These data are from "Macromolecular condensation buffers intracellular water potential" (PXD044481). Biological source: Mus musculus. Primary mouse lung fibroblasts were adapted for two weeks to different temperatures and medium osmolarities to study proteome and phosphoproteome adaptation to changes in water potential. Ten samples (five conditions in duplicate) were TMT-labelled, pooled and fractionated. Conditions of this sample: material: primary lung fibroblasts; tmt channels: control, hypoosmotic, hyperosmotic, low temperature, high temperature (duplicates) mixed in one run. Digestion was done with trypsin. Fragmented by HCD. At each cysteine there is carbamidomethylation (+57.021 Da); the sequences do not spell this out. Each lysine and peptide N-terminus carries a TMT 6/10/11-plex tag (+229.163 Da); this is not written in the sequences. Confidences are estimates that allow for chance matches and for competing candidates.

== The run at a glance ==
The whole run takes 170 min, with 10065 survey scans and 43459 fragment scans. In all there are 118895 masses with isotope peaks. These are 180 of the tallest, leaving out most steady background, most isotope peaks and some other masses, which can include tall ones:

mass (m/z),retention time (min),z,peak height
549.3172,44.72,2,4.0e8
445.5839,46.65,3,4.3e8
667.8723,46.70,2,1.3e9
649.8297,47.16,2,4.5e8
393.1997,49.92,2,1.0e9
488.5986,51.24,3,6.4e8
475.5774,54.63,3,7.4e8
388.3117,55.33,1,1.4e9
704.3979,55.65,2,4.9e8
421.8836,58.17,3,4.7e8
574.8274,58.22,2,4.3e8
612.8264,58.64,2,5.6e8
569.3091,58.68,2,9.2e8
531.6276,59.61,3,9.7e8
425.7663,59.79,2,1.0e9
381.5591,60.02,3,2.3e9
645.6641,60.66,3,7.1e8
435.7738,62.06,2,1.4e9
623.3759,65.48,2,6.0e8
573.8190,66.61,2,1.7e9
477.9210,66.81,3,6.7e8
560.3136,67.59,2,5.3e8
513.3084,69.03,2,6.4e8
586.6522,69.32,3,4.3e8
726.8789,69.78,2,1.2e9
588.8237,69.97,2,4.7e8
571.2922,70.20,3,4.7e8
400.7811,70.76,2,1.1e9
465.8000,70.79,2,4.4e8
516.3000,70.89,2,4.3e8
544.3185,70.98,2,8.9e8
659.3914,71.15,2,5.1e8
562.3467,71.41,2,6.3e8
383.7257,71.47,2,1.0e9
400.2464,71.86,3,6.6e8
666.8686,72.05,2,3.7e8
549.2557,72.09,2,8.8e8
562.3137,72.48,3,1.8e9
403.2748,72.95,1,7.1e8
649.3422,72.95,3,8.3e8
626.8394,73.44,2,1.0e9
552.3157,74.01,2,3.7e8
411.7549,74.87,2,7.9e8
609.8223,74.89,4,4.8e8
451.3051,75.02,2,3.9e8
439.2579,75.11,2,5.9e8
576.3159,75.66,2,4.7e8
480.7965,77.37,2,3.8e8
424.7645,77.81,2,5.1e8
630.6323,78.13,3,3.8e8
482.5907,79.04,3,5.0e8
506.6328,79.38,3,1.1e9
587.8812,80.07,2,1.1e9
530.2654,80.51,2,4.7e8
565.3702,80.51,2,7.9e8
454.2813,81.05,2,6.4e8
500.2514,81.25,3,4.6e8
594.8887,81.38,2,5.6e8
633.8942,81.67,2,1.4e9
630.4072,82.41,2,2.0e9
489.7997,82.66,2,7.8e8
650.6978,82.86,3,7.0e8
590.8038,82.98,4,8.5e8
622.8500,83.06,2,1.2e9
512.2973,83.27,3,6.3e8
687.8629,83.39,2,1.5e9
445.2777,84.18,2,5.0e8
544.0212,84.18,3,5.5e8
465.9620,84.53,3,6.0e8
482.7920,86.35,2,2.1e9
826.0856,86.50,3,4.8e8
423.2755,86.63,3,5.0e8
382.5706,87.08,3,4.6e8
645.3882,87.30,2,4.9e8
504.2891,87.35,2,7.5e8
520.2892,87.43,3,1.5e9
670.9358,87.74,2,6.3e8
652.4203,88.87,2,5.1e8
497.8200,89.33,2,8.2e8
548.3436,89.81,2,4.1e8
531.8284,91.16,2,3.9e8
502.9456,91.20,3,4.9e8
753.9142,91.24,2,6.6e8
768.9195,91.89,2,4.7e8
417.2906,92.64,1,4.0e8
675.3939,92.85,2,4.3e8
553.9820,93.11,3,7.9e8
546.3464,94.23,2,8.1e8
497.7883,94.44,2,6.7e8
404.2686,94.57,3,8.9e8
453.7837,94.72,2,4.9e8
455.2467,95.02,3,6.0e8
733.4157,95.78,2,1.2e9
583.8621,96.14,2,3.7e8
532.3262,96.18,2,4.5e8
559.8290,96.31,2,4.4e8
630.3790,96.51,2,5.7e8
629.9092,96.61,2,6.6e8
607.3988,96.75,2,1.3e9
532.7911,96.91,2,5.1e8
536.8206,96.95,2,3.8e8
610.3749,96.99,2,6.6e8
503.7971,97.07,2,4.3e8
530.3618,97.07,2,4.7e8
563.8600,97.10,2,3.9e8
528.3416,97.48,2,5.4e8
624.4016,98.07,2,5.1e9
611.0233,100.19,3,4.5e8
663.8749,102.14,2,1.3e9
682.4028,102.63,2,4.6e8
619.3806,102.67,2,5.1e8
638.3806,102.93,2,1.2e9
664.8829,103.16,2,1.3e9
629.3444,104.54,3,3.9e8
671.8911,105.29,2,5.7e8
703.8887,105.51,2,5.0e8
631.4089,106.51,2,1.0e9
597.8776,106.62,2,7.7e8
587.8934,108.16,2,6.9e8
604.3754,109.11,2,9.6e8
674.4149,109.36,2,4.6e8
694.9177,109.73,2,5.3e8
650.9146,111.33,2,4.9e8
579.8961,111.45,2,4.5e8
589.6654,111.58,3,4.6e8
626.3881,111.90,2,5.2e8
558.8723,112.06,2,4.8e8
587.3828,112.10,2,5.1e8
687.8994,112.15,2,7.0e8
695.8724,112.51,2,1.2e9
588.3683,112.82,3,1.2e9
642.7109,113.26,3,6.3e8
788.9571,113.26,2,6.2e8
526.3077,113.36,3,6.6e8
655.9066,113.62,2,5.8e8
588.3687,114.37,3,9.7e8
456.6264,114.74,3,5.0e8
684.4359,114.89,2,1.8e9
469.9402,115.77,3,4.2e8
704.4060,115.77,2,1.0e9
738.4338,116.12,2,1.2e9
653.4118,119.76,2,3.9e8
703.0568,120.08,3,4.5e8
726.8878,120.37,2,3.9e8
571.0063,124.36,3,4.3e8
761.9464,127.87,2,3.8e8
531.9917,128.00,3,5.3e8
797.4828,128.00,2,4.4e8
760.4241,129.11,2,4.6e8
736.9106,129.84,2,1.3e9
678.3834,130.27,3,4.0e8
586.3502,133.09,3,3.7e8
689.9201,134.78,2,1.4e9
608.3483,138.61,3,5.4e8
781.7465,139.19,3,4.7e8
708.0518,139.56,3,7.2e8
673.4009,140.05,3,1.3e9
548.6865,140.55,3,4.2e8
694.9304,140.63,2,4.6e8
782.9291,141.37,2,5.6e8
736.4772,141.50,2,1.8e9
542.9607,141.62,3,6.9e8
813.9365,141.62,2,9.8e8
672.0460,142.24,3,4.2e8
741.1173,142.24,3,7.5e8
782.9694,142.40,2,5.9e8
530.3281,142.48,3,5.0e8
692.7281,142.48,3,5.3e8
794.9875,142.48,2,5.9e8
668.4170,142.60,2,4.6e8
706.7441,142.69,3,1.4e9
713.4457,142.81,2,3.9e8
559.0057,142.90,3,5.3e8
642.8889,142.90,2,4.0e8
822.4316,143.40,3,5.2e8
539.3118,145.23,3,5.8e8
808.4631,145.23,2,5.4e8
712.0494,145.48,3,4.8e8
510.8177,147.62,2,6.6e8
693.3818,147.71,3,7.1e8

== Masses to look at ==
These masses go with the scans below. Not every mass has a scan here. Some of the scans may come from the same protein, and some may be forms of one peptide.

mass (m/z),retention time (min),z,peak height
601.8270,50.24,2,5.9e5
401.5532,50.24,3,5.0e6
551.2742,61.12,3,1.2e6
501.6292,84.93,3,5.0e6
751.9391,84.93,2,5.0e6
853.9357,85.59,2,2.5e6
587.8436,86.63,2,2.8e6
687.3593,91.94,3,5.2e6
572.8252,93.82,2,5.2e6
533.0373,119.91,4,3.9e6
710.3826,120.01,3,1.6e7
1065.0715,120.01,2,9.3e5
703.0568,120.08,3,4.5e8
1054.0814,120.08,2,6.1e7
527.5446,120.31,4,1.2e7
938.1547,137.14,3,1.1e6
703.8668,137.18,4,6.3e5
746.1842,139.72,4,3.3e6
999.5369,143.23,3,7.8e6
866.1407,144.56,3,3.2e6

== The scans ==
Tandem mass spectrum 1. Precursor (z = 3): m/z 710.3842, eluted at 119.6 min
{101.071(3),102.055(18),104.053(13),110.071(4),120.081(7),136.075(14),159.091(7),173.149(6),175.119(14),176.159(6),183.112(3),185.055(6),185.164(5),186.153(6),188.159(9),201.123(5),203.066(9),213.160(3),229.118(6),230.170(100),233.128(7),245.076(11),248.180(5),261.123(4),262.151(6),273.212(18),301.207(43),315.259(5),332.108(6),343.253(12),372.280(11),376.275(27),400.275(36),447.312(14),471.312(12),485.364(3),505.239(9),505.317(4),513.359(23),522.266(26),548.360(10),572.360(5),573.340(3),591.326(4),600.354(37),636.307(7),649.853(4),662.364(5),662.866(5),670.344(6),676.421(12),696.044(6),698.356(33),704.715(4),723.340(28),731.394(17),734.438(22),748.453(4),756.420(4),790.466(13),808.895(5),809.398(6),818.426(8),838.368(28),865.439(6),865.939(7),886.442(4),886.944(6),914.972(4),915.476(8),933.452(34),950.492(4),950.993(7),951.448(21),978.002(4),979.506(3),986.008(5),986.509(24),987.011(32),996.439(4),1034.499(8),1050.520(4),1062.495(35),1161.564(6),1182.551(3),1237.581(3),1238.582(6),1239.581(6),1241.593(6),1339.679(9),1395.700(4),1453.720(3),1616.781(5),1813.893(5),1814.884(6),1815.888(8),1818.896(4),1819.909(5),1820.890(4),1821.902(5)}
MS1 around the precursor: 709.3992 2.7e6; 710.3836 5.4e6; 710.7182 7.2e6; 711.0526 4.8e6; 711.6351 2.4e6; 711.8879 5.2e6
Peak assignments: 376.275 = y1 +K | 447.312 = y2 +A | 548.360 = y3 +T | 734.438 = y4 +W | 1339.679 = y10 | 670.344 = y10++ | 1453.720 = y11 +N | 1616.781 = y12 +Y | 808.895 = y12++ | 865.439 = y13++ +I | 914.972 = y14++ +V | 301.207 = b1 +A | 400.275 = b2 +V | 513.359 = b3 +I | 676.421 = b4 +Y | 790.466 = b5 +N | 1395.700 = b11 | 273.212 = a1 | 372.280 = a2 | 485.364 = a3 | 704.715 = precursor-NH3+++ | 101.071 = Imm-Q | 136.075 = Imm-Y | 159.091 = Imm-W | 230.170 = cleaved tag | 809.398 = y12++ isotope | 865.939 = y13++ isotope | 915.476 = y14++ isotope
Putative peptide: AVIYNPATQADWTAK plus a sodium ion in place of a proton (+21.982 Da), site not determined
ID confidence: strong
Runners-up: none

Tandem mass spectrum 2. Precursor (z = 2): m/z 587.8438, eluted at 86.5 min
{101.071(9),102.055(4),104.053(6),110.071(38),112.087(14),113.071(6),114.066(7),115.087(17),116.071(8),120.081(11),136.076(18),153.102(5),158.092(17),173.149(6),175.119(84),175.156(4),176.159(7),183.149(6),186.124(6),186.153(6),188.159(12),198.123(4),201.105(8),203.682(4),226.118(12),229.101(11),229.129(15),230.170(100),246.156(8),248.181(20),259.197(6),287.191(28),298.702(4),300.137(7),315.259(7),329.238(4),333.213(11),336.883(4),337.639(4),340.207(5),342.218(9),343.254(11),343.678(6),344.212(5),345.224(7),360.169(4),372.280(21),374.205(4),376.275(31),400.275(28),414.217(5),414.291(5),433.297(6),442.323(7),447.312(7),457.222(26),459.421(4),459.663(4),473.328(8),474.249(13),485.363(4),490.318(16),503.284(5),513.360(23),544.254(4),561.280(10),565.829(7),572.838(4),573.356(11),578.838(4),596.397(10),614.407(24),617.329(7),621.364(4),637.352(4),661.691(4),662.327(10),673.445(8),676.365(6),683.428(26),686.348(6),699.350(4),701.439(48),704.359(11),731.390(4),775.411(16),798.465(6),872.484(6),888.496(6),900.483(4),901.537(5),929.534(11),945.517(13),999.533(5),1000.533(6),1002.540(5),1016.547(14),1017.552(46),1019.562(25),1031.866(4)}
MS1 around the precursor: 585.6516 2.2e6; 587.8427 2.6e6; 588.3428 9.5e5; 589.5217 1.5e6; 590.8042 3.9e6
Peak assignments: 175.119 = y1 +R | 246.156 = y2 +A | 474.249 = y4 +PM | 561.280 = y5 +S | 662.327 = y6 +T | 775.411 = y7 +L | 888.496 = y8 +I | 287.191 = b1 +G | 400.275 = b2 +I | 513.360 = b3 +L | 614.407 = b4 +T | 701.439 = b5 +S | 929.534 = b7 +PM | 158.092 = y1-NH3 | 229.129 = y2-NH3 | 360.169 = y3-NH3 | 457.222 = y4-NH3 | 544.254 = y5-NH3 | 596.397 = b4-H2O | 683.428 = b5-H2O | 259.197 = a1 | 372.280 = a2 | 485.363 = a3 | 673.445 = a5 | 901.537 = a7 | 578.838 = precursor-H2O++ | 300.137 = internal-PMA | 104.053 = Imm-M | 112.087 = Imm-R-NH3 | 230.170 = cleaved tag
Putative peptide: GILTSPMAR
ID confidence: very strong
Runners-up: none

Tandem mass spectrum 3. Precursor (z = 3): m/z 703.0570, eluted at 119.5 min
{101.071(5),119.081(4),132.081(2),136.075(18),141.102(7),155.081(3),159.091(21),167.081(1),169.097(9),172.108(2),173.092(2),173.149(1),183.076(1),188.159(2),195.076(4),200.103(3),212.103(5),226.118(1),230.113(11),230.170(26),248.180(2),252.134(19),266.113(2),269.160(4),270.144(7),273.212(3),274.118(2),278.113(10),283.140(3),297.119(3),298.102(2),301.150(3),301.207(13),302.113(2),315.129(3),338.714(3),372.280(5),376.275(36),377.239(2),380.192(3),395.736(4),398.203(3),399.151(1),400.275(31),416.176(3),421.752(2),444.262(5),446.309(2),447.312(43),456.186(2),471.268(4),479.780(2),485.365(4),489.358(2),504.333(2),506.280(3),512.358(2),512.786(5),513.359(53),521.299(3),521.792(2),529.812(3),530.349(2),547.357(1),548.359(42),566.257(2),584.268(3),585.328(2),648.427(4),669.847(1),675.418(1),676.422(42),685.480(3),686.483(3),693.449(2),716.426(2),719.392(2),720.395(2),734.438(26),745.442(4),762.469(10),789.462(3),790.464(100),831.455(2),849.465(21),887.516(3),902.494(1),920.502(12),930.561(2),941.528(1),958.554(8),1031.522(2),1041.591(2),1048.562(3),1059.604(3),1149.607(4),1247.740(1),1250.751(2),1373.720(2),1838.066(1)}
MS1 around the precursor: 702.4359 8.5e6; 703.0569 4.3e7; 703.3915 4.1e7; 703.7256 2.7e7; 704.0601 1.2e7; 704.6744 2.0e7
Compared with scan 1, this peptide measures about 21.98 Da lighter. Recurring here: that scan's b2, b3, b4, b5, y1, y2, y3 and y4. Moved by the same mass: scan 1's b11 to 1373.720.
Peak assignments: 376.275 = y1 +K | 447.312 = y2 +A | 548.359 = y3 +T | 734.438 = y4 +W | 849.465 = y5 +D | 920.502 = y6 +A | 1048.562 = y7 +Q | 1149.607 = y8 +T | 301.207 = b1 +A | 400.275 = b2 +V | 513.359 = b3 +I | 676.422 = b4 +Y | 790.464 = b5 +N | 887.516 = b6 +P | 958.554 = b7 +A | 1059.604 = b8 +T | 1373.720 = b11 +QAD | 530.349 = y3-H2O | 716.426 = y4-H2O | 831.455 = y5-H2O | 902.494 = y6-H2O | 941.528 = b7-NH3 | 1041.591 = b8-H2O | 273.212 = a1 | 372.280 = a2 | 485.365 = a3 | 648.427 = a4 | 762.469 = a5 | 930.561 = a7 | 141.102 = internal-PA-CO | 155.081 = internal-AT-H2O | 169.097 = internal-PA | 172.108 = internal-QA-CO | 173.092 = internal-AT | 200.103 = internal-QA | 212.103 = internal-NP | 230.113 = internal-TQ | 252.134 = internal-PAT-H2O | 270.144 = internal-PAT | 274.118 = internal-DW-CO | 278.113 = internal-YN | 283.140 = internal-NPA | 301.150 = internal-ATQ | 302.113 = internal-DW | 315.129 = internal-QAD | 398.203 = internal-PATQ | 416.176 = internal-TQAD | 584.268 = internal-PATQAD | 101.071 = Imm-Q | 136.075 = Imm-Y | 159.091 = Imm-W | 230.170 = cleaved tag
Putative peptide: AVIYNPATQADWTAK
ID confidence: very strong
Runners-up: none

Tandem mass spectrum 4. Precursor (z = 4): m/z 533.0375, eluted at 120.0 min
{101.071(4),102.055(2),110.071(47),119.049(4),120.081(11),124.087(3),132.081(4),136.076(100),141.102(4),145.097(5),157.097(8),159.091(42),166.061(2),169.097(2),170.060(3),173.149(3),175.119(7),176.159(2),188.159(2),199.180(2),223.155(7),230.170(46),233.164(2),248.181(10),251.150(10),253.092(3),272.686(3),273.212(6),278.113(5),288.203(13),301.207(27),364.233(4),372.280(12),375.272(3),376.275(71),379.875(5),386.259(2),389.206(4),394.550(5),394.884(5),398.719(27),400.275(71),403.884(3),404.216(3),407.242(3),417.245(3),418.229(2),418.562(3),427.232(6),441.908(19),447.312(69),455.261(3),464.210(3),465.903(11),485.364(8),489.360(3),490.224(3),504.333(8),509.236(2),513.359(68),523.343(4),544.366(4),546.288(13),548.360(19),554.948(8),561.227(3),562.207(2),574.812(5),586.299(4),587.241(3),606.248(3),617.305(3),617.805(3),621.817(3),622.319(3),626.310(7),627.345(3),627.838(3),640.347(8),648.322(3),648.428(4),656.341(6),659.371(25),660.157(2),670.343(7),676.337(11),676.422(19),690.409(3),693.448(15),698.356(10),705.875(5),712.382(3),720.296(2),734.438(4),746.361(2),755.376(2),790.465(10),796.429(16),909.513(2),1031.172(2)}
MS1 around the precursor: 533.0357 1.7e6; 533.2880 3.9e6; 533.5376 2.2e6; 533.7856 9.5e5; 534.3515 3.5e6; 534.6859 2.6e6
Same neutral mass as scan 1, at another charge and at about the same time. Shared peaks include scan 1's b3, b4, b5, y1, y2, y3, y4 and y10++.
Peak assignments: 376.275 = y1 +K | 447.312 = y2 +A | 548.360 = y3 +T | 734.438 = y4 +W | 586.299 = y8++ | 621.817 = y9++ +A | 670.343 = y10++ +P | 301.207 = b1 +A | 400.275 = b2 +V | 513.359 = b3 +I | 676.422 = b4 +Y | 790.465 = b5 +N | 273.212 = a1 | 372.280 = a2 | 485.364 = a3 | 648.428 = a4 | 141.102 = internal-PA-CO | 169.097 = internal-PA | 278.113 = internal-YN | 606.248 = internal-PATQAD(+21.98) | 101.071 = Imm-Q | 136.076 = Imm-Y | 159.091 = Imm-W | 230.170 = cleaved tag | 622.319 = y9++ isotope
Putative peptide: AVIYNPATQADWTAK with a sodium ion in place of a proton (+21.982 Da); the site is not settled
ID confidence: strong
Runners-up: none

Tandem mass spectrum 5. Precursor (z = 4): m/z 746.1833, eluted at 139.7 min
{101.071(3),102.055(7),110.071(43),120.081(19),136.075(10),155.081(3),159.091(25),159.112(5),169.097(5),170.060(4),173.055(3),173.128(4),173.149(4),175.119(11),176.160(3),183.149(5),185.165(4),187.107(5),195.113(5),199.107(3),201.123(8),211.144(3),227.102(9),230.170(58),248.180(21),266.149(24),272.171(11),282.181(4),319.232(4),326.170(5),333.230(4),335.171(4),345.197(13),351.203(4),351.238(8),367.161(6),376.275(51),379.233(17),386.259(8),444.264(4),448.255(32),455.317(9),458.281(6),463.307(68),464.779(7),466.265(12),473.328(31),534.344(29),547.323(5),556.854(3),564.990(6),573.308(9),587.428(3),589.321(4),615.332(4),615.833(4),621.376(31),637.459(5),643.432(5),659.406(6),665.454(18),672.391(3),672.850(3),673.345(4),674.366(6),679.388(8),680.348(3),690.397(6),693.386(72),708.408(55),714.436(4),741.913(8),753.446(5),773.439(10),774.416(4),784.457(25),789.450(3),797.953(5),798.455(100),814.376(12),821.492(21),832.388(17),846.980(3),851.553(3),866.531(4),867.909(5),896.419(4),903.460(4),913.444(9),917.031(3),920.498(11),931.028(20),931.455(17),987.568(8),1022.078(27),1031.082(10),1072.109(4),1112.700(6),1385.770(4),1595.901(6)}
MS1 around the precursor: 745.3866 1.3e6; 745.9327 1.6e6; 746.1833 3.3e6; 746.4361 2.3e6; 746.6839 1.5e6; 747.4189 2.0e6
Peak assignments: 376.275 = y1 +K | 463.307 = y2 +S | 534.344 = y3 +A | 621.376 = y4 +S | 708.408 = y5 +S | 821.492 = y6 +I | 345.197 = b1 +D | 444.264 = b2 +V | 573.308 = b3 +E | 832.388 = b6 +GDS | 931.455 = b7 +V | 1385.770 = b9 +PK | 693.386 = b9++ | 741.913 = b10++ +P | 1595.901 = b11 +L | 798.455 = b11++ | 846.980 = b12++ +P | 931.028 = b14++ +PA | 987.568 = b15++ +L | 1031.082 = b16++ +S | 690.397 = y5-H2O | 814.376 = b6-H2O | 913.444 = b7-H2O | 789.450 = b11-H2O++ | 1022.078 = b16-H2O++ | 1072.109 = b17-NH3++ | 903.460 = a7 | 159.112 = internal-SV-CO | 169.097 = internal-PA | 173.055 = internal-GD | 173.128 = internal-LS-CO | 183.149 = internal-PL-CO | 187.107 = internal-SV | 195.113 = internal-PP | 201.123 = internal-LS | 211.144 = internal-PL | 266.149 = internal-PPA | 282.181 = internal-PAL | 379.233 = internal-LPPA | 455.317 = internal-PK | 466.265 = internal-PPALS | 665.454 = internal-PKPL | 102.055 = Imm-E | 230.170 = cleaved tag
Putative peptide: DVEGDSVPKPLPPALSVISSASK via the M+1 peak
ID confidence: very strong
Runners-up: none

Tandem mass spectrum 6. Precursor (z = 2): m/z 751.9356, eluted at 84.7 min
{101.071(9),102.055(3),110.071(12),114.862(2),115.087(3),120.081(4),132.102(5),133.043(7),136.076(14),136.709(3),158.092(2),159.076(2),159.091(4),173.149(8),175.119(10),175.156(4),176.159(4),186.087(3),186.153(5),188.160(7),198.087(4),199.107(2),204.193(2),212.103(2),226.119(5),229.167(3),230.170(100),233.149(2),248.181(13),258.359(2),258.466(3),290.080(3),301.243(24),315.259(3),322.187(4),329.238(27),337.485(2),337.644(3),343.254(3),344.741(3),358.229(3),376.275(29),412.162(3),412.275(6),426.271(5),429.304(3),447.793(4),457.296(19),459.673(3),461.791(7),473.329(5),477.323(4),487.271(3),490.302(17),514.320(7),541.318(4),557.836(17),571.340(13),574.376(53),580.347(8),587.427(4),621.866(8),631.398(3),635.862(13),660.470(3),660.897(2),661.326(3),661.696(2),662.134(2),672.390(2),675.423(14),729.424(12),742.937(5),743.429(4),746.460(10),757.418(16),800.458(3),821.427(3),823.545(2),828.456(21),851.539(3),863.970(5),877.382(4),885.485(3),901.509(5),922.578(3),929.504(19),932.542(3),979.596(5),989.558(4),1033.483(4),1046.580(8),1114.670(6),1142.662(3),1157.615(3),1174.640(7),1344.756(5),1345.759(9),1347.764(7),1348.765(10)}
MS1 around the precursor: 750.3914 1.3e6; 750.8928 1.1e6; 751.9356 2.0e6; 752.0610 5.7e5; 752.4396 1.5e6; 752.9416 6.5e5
Peak assignments: 376.275 = y1 +K | 477.323 = y2 +T | 574.376 = y3 +P | 675.423 = y4 +T | 746.460 = y5 +A | 932.542 = y6 +W | 989.558 = y7 +G | 1046.580 = y8 +G | 1174.640 = y9 +Q | 329.238 = b1 +V | 457.296 = b2 +Q | 514.320 = b3 +G | 571.340 = b4 +G | 757.418 = b5 +W | 828.456 = b6 +A | 929.504 = b7 +T | 1157.615 = y9-NH3 | 301.243 = a1 | 429.304 = a2 | 729.424 = a5 | 800.458 = a6 | 901.509 = a7 | 742.937 = precursor-H2O++ | 743.429 = precursor-NH3++ | 101.071 = Imm-Q | 159.091 = Imm-W | 230.170 = cleaved tag
Putative peptide: VQGGWATPTK
ID confidence: strong
Runners-up: none

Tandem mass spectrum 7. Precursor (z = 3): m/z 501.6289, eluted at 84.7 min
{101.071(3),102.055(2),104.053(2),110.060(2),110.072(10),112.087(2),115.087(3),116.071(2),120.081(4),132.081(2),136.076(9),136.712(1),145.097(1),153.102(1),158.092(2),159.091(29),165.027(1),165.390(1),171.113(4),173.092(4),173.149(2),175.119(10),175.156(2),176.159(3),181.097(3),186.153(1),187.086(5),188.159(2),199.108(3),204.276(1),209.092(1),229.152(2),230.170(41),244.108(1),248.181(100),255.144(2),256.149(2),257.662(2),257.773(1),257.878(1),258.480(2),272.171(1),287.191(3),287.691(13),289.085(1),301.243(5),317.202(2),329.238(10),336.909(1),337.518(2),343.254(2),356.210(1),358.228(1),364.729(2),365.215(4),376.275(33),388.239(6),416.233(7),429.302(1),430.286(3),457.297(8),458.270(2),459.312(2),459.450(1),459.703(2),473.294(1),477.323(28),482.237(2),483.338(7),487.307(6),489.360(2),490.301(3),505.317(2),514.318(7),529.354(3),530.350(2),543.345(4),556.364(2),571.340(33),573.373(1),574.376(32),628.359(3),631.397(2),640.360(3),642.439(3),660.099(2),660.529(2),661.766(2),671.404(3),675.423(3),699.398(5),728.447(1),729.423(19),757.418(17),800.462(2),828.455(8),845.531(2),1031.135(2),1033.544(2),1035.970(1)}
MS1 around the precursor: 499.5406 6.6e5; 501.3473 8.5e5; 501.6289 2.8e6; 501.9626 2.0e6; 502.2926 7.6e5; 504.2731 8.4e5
Same neutral mass as scan 6, at another charge and at about the same time. The peaks in common include scan 6's b3, b4, b5, b6, y1, y2, y3 and y4.
Peak assignments: 376.275 = y1 +K | 477.323 = y2 +T | 574.376 = y3 +P | 287.691 = y3++ | 675.423 = y4 +T | 329.238 = b1 +V | 457.297 = b2 +Q | 514.318 = b3 +G | 571.340 = b4 +G | 757.418 = b5 +W | 828.455 = b6 +A | 459.312 = y2-H2O | 556.364 = y3-H2O | 728.447 = y5-H2O | 364.729 = y5-H2O++ | 301.243 = a1 | 429.302 = a2 | 543.345 = a4 | 729.423 = a5 | 800.462 = a6 | 145.097 = internal-AT-CO | 171.113 = internal-TP-CO | 173.092 = internal-AT | 181.097 = internal-TP-H2O | 199.108 = internal-TP | 244.108 = internal-GW | 101.071 = Imm-Q | 159.091 = Imm-W | 230.170 = cleaved tag
Putative peptide: VQGGWATPTK
ID confidence: very strong
Runners-up: none

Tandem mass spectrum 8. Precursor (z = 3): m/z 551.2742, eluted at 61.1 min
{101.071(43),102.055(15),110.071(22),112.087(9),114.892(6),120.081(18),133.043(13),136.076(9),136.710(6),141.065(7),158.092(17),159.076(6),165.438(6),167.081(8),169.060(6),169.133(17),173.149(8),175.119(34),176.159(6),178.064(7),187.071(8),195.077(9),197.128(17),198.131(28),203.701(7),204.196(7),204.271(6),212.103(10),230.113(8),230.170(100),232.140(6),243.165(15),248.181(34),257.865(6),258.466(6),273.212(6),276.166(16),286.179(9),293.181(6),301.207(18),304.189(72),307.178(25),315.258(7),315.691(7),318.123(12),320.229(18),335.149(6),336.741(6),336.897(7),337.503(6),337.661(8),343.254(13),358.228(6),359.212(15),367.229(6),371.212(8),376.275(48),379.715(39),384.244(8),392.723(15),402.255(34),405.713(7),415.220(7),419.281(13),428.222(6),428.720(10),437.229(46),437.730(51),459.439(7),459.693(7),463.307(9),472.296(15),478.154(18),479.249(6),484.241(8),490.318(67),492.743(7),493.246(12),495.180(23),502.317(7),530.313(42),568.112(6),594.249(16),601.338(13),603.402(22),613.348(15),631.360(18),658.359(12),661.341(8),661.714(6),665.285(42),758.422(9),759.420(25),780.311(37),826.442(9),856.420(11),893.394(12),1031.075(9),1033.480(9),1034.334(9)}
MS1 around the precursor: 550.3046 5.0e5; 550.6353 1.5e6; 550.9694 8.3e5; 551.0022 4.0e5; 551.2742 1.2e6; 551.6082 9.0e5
Peak assignments: 175.119 = y1 +R | 335.149 = y2 +C | 495.180 = y3 +C | 594.249 = y4 +V | 665.285 = y5 +A | 780.311 = y6 +D | 893.394 = y7 +I | 301.207 = b1 +A | 402.255 = b2 +T | 530.313 = b3 +Q | 631.360 = b4 +T | 759.420 = b5 +Q | 158.092 = y1-NH3 | 318.123 = y2-NH3 | 478.154 = y3-NH3 | 384.244 = b2-H2O | 613.348 = b4-H2O | 273.212 = a1 | 502.317 = a3 | 101.071 = Imm-Q | 112.087 = Imm-R-NH3 | 133.043 = Imm-C(cam) | 230.170 = cleaved tag
Putative peptide: ATQTQIDAVCCR
ID confidence: very strong
Runners-up: none

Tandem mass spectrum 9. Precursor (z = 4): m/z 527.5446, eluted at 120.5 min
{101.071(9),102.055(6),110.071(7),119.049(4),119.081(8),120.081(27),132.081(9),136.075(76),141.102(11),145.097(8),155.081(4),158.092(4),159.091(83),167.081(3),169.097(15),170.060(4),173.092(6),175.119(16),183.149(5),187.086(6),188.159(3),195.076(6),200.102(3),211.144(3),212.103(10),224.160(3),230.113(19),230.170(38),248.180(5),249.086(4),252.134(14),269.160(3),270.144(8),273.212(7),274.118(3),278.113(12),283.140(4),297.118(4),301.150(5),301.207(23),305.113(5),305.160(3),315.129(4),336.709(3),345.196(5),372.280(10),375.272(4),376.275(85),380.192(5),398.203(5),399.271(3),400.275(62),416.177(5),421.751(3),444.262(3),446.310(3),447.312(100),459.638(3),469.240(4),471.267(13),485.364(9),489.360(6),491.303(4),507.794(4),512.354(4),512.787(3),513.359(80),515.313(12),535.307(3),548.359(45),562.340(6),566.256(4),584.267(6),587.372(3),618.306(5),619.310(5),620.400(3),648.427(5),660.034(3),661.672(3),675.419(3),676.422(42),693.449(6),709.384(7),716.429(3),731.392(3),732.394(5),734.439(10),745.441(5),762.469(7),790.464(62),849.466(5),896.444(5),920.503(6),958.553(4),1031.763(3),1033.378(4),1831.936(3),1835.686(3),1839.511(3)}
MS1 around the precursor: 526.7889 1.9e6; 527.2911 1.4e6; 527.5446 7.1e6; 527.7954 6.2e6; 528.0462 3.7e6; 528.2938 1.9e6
The same neutral mass as scan 3, in a different charge state. The peaks in common include that scan's b5, b7, y1, y2, y3, y4, y5 and y6.
Peak assignments: 376.275 = y1 +K | 447.312 = y2 +A | 224.160 = y2++ | 548.359 = y3 +T | 734.439 = y4 +W | 849.466 = y5 +D | 920.503 = y6 +A | 301.207 = b1 +A | 400.275 = b2 +V | 513.359 = b3 +I | 676.422 = b4 +Y | 790.464 = b5 +N | 958.553 = b7 +PA | 716.429 = y4-H2O | 273.212 = a1 | 372.280 = a2 | 485.364 = a3 | 648.427 = a4 | 762.469 = a5 | 141.102 = internal-PA-CO | 145.097 = internal-AT-CO | 155.081 = internal-AT-H2O | 169.097 = internal-PA | 173.092 = internal-AT | 200.102 = internal-QA | 212.103 = internal-NP | 230.113 = internal-TQ | 252.134 = internal-PAT-H2O | 270.144 = internal-PAT | 278.113 = internal-YN | 283.140 = internal-NPA | 301.150 = internal-ATQ | 315.129 = internal-QAD | 398.203 = internal-PATQ | 416.177 = internal-TQAD | 469.240 = internal-PATQA | 584.267 = internal-PATQAD | 101.071 = Imm-Q | 136.075 = Imm-Y | 159.091 = Imm-W | 230.170 = cleaved tag
Putative peptide: AVIYNPATQADWTAK
ID confidence: very strong
Runners-up: none

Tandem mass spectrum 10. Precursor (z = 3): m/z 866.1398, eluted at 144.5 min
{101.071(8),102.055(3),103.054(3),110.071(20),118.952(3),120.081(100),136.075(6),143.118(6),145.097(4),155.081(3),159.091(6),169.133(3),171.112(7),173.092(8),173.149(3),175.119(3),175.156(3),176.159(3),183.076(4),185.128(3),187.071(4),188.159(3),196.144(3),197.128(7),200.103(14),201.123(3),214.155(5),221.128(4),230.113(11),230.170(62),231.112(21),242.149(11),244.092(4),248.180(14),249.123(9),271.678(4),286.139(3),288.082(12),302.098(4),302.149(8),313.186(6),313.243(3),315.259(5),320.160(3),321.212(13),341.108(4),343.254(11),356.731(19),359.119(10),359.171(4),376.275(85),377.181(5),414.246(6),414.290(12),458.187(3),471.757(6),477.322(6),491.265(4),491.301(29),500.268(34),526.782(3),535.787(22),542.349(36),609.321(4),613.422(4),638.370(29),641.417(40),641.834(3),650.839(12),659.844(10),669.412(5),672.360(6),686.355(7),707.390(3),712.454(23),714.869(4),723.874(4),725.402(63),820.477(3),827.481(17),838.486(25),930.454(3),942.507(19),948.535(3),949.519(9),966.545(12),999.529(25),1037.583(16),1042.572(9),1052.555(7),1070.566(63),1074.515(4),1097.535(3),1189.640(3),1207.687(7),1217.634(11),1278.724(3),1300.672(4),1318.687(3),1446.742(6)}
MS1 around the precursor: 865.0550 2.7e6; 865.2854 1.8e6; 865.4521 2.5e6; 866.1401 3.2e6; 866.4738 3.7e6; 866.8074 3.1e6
Peak assignments: 376.275 = y1 +K | 491.301 = y2 +D | 638.370 = y3 +F | 725.402 = y4 +S | 838.486 = y5 +L | 966.545 = y6 +Q | 1037.583 = y7 +A | 1207.687 = y9 +GL | 1278.724 = y10 +A | 343.254 = b1 +L | 414.290 = b2 +A | 542.349 = b3 +Q | 641.417 = b4 +V | 712.454 = b5 +A | 827.481 = b6 +D | 942.507 = b7 +D | 999.529 = b8 +G | 1070.566 = b9 +A | 1217.634 = b10 +F | 1318.687 = b11 +T | 1446.742 = b13 +AG | 707.390 = y4-H2O | 820.477 = y5-H2O | 948.535 = y6-H2O | 949.519 = y6-NH3 | 1052.555 = b9-H2O | 1300.672 = b11-H2O | 315.259 = a1 | 613.422 = a4 | 1042.572 = a9 | 1189.640 = a10 | 143.118 = internal-VA-CO | 145.097 = internal-TA-CO | 155.081 = internal-TA-H2O | 171.112 = internal-VA | 173.092 = internal-TA | 185.128 = internal-LA | 187.071 = internal-AD | 200.103 = internal-AQ | 201.123 = internal-LS | 214.155 = internal-QL-CO | 221.128 = internal-FT-CO | 230.113 = internal-TAG | 231.112 = internal-FT-H2O | 242.149 = internal-QL | 244.092 = internal-DGA | 249.123 = internal-FT | 286.139 = internal-VAD | 288.082 = internal-DDG | 302.098 = internal-ADD | 302.149 = internal-AFT-H2O | 313.186 = internal-LAQ | 320.160 = internal-AFT | 359.119 = internal-ADDG | 377.181 = internal-GAFT | 101.071 = Imm-Q | 120.081 = Imm-F | 230.170 = cleaved tag
Putative peptide: LAQVADDGAFTAGLAQLSFDK
ID confidence: very strong
Runners-up: none

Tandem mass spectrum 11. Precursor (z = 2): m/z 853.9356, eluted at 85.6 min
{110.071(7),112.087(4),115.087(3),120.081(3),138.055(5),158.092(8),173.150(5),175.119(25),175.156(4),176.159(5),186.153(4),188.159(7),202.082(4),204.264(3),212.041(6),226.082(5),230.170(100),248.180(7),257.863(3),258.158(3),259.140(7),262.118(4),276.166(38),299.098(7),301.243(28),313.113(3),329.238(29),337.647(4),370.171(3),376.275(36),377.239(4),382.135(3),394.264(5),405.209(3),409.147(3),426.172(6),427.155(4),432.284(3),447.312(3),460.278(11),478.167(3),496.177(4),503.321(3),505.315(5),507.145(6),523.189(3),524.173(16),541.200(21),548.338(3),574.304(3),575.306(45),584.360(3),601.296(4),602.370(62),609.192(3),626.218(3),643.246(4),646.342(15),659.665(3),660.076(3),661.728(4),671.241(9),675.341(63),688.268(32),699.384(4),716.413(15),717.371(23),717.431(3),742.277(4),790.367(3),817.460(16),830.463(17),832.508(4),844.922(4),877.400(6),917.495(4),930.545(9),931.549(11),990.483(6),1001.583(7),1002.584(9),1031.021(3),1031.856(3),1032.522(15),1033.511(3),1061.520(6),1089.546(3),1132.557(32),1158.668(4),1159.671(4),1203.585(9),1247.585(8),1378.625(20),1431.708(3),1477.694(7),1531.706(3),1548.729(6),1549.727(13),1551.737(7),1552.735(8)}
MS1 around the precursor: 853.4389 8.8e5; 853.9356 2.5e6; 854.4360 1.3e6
Peak assignments: 175.119 = y1 +R | 276.166 = y2 +T | 405.209 = y3 +E | 675.341 = y6 +GNV | 790.367 = y7 +D | 877.400 = y8 +S | 990.483 = y9 +L | 1061.520 = y10 +A | 1132.557 = y11 +A | 1247.585 = y12 +D | 1378.625 = y13 +M | 329.238 = b1 +V | 460.278 = b2 +M | 575.306 = b3 +D | 646.342 = b4 +A | 830.463 = b6 +AL | 917.495 = b7 +S | 1032.522 = b8 +D | 1089.546 = b9 +G | 1203.585 = b10 +N | 1431.708 = b12 +VE | 158.092 = y1-NH3 | 258.158 = y2-H2O | 259.140 = y2-NH3 | 601.296 = y5-NH3 | 301.243 = a1 | 432.284 = a2 | 844.922 = precursor-H2O++ | 112.087 = Imm-R-NH3 | 230.170 = cleaved tag
Putative peptide: VMDAALSDGNVETR
ID confidence: very strong
Runners-up: none

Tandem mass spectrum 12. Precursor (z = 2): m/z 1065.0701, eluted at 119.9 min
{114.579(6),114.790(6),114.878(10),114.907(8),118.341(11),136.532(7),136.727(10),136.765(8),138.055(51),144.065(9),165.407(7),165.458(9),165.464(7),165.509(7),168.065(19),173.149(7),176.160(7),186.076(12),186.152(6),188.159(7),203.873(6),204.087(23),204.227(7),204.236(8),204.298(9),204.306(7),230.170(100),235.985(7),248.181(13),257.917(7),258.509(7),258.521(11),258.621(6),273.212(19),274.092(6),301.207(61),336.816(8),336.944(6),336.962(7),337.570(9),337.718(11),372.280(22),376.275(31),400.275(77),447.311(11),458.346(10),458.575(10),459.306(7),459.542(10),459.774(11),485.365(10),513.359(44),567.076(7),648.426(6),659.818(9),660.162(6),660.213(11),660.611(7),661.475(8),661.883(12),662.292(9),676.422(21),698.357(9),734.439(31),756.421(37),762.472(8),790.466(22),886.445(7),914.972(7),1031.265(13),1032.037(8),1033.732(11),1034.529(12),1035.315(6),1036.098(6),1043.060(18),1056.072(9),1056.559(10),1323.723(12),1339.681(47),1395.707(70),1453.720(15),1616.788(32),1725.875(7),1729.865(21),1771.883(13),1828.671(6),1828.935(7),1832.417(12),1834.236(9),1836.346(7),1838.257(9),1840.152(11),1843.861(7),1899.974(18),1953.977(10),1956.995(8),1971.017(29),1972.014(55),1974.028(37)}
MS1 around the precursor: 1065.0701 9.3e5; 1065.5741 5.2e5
Same neutral mass as scan 4, in a different charge state and at about the same time. Shared peaks include scan 4's b1, b2, b3, b4, b5, y1, y2 and y4.
Peak assignments: 376.275 = y1 +K | 447.311 = y2 +A | 734.439 = y4 +WT | 1339.681 = y10 | 1453.720 = y11 +N | 1616.788 = y12 +Y | 1729.865 = y13 +I | 1828.935 = y14 +V | 914.972 = y14++ | 301.207 = b1 +A | 400.275 = b2 +V | 513.359 = b3 +I | 676.422 = b4 +Y | 790.466 = b5 +N | 1395.707 = b11 | 273.212 = a1 | 372.280 = a2 | 485.365 = a3 | 648.426 = a4 | 762.472 = a5 | 1056.072 = precursor-H2O++ | 1056.559 = precursor-NH3++ | 230.170 = cleaved tag
Putative peptide: AVIYNPATQADWTAK plus a sodium ion in place of a proton (+21.982 Da), site not determined
ID confidence: strong
Runners-up: none

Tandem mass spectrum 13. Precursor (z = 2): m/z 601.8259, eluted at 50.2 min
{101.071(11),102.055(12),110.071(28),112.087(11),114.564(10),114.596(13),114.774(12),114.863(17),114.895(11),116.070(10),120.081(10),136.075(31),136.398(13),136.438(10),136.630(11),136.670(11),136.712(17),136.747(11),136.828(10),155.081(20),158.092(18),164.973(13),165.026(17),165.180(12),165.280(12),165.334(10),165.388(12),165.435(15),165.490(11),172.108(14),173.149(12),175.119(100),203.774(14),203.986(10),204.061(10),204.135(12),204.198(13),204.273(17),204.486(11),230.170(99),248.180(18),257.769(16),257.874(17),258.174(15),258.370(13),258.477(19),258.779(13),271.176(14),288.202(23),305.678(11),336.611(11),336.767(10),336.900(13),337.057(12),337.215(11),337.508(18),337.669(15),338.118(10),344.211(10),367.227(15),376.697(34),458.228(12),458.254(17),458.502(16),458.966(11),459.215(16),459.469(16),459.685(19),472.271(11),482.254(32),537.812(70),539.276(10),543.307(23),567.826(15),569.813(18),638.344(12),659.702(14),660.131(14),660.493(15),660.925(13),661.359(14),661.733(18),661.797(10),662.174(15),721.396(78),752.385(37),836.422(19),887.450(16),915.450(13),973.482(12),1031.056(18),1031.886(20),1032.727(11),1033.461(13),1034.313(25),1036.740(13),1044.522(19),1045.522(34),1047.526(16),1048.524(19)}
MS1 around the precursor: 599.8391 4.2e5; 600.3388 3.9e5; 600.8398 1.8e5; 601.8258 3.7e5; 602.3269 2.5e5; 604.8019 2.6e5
Peak assignments: 175.119 = y1 +R | 288.202 = y2 +I | 721.396 = y6 | 836.422 = y7 +D | 367.227 = b1 +H | 482.254 = b2 +D | 539.276 = b3 +G | 638.344 = b4 +V | 752.385 = b5 +N | 376.697 = b5++ | 915.450 = b6 +Y | 458.228 = b6++ | 158.092 = y1-NH3 | 271.176 = y2-NH3 | 887.450 = a6 | 110.071 = Imm-H | 112.087 = Imm-R-NH3 | 136.075 = Imm-Y | 230.170 = cleaved tag
Putative peptide: HDGVNYIR
ID confidence: very strong
Runners-up: none

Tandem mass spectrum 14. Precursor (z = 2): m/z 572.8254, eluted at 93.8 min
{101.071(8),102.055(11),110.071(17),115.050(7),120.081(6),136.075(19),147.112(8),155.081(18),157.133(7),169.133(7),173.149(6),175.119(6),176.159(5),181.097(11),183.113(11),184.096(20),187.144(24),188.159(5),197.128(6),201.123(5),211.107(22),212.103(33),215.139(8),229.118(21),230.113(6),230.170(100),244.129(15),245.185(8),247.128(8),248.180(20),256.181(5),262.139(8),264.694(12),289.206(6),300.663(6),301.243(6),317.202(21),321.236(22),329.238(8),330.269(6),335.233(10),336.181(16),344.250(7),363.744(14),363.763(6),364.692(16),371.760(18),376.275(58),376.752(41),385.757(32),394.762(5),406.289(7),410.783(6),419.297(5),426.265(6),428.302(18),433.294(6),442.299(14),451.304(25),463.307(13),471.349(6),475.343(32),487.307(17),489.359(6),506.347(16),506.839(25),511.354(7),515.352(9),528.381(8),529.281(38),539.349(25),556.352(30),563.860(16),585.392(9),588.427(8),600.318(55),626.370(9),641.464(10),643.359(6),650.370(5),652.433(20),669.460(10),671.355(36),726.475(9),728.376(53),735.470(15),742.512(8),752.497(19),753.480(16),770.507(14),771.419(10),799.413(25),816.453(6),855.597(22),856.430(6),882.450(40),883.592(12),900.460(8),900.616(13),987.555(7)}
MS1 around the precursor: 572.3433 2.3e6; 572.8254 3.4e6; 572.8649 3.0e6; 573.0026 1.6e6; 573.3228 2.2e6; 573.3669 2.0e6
Peak assignments: 245.185 = y2 +IL | 317.202 = b1 +S | 529.281 = b3 +PD | 600.318 = b4 +A | 671.355 = b5 +A | 728.376 = b6 +G | 799.413 = b7 +A | 900.460 = b8 +T | 882.450 = b8-H2O | 289.206 = a1 | 643.359 = a5 | 771.419 = a7 | 230.170 = cleaved tag
Putative peptide: SPDAAGATIL
ID confidence: very strong
Runners-up: none

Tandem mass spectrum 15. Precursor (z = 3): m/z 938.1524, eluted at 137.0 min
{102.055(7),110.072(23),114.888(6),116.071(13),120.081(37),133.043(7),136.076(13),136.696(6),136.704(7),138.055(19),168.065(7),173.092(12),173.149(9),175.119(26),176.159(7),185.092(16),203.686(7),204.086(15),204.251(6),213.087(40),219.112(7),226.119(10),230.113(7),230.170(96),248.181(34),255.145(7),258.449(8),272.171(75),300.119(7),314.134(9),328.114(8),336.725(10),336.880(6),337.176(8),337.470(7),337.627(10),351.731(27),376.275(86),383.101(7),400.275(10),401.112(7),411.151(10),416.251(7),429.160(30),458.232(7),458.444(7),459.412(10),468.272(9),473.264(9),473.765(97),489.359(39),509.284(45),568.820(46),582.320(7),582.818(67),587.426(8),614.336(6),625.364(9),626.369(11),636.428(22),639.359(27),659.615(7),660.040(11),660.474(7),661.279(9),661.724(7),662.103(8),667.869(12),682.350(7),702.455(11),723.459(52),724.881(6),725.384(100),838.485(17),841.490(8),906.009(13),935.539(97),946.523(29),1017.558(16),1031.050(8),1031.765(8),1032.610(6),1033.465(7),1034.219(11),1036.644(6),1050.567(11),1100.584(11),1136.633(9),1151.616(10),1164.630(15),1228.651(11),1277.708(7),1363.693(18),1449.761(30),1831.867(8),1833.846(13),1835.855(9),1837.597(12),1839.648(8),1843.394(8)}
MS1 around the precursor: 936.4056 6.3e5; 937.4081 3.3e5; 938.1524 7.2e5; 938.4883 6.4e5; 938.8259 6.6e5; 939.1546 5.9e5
Peak assignments: 376.275 = y1 +K | 489.359 = y2 +L | 636.428 = y3 +F | 723.459 = y4 +S | 838.485 = y5 +D | 935.539 = y6 +P | 468.272 = y6++ | 1050.567 = y7 +D | 1151.616 = y8 +T | 1363.693 = y10 +PD | 682.350 = y10++ | 587.426 = b1 +K | 702.455 = b2 +D | 351.731 = b2++ | 416.251 = b3++ +E | 946.523 = b4 +D | 473.765 = b4++ | 1017.558 = b5 +A | 509.284 = b5++ | 1164.630 = b6 +F | 582.818 = b6++ | 1277.708 = b7 +L | 639.359 = b7++ | 667.869 = b8++ +G | 1449.761 = b9 +D | 725.384 = b9++ | 1136.633 = a6 | 185.092 = internal-DP-CO | 213.087 = internal-DP | 219.112 = internal-AF | 300.119 = internal-PDS | 314.134 = internal-PDT | 328.114 = internal-DPD | 429.160 = internal-DPDT | 102.055 = Imm-E | 120.081 = Imm-F | 230.170 = cleaved tag
Putative peptide: KDEDAFLGDPDTDPDSFLK
ID confidence: very strong
Runners-up: none

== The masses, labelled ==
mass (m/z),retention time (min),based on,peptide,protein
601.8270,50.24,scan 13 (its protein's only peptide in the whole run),HDGVNYIR,Jam3 (rests on one peptide)
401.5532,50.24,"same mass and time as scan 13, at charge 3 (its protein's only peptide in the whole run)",HDGVNYIR,Jam3 (rests on one peptide)
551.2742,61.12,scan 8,ATQTQIDAVCCR,Heatr5a
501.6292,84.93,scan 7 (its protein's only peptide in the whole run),VQGGWATPTK,Alkbh3 (rests on one peptide)
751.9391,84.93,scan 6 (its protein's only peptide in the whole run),VQGGWATPTK,Alkbh3 (rests on one peptide)
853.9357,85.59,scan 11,VMDAALSDGNVETR,Heatr5a
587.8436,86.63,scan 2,GILTSPMAR,Heatr5a
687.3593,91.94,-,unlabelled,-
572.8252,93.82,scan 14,SPDAAGATIL,Ggt7
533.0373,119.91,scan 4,AVIYNPATQADWTAK + a sodium ion in place of a proton (+21.982 Da) (site open),Myh10
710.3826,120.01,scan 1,"AVIYNPATQADWTAK plus a sodium ion in place of a proton (+21.982 Da), site not determined",Myh10
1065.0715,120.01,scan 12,AVIYNPATQADWTAK with a sodium ion in place of a proton (+21.982 Da) (unlocalised),Myh10
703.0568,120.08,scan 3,AVIYNPATQADWTAK,Myh10
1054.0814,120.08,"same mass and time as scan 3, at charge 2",AVIYNPATQADWTAK,Myh10
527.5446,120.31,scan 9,AVIYNPATQADWTAK,Myh10
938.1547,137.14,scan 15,KDEDAFLGDPDTDPDSFLK,Ggt7
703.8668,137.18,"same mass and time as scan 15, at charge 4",KDEDAFLGDPDTDPDSFLK,Ggt7
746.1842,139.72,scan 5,DVEGDSVPKPLPPALSVISSASK via the M+1 peak,Heatr5a
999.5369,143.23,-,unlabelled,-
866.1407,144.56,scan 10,LAQVADDGAFTAGLAQLSFDK,Heatr5a

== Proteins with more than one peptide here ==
- Scans 2, 5, 8, 10 and 11: 5 peptides of HEAT repeat-containing protein 5A (Heatr5a, Q5PRF0). These scans cover residues 346-357, 394-407, 767-789, 881-901 and 1782-1790 of its 2038 residues.
- Scans 14 and 15: 2 peptides of Glutathione hydrolase 7 (Ggt7, Q99JP7). These scans cover residues 45-63 and 653-662 of its 662 residues.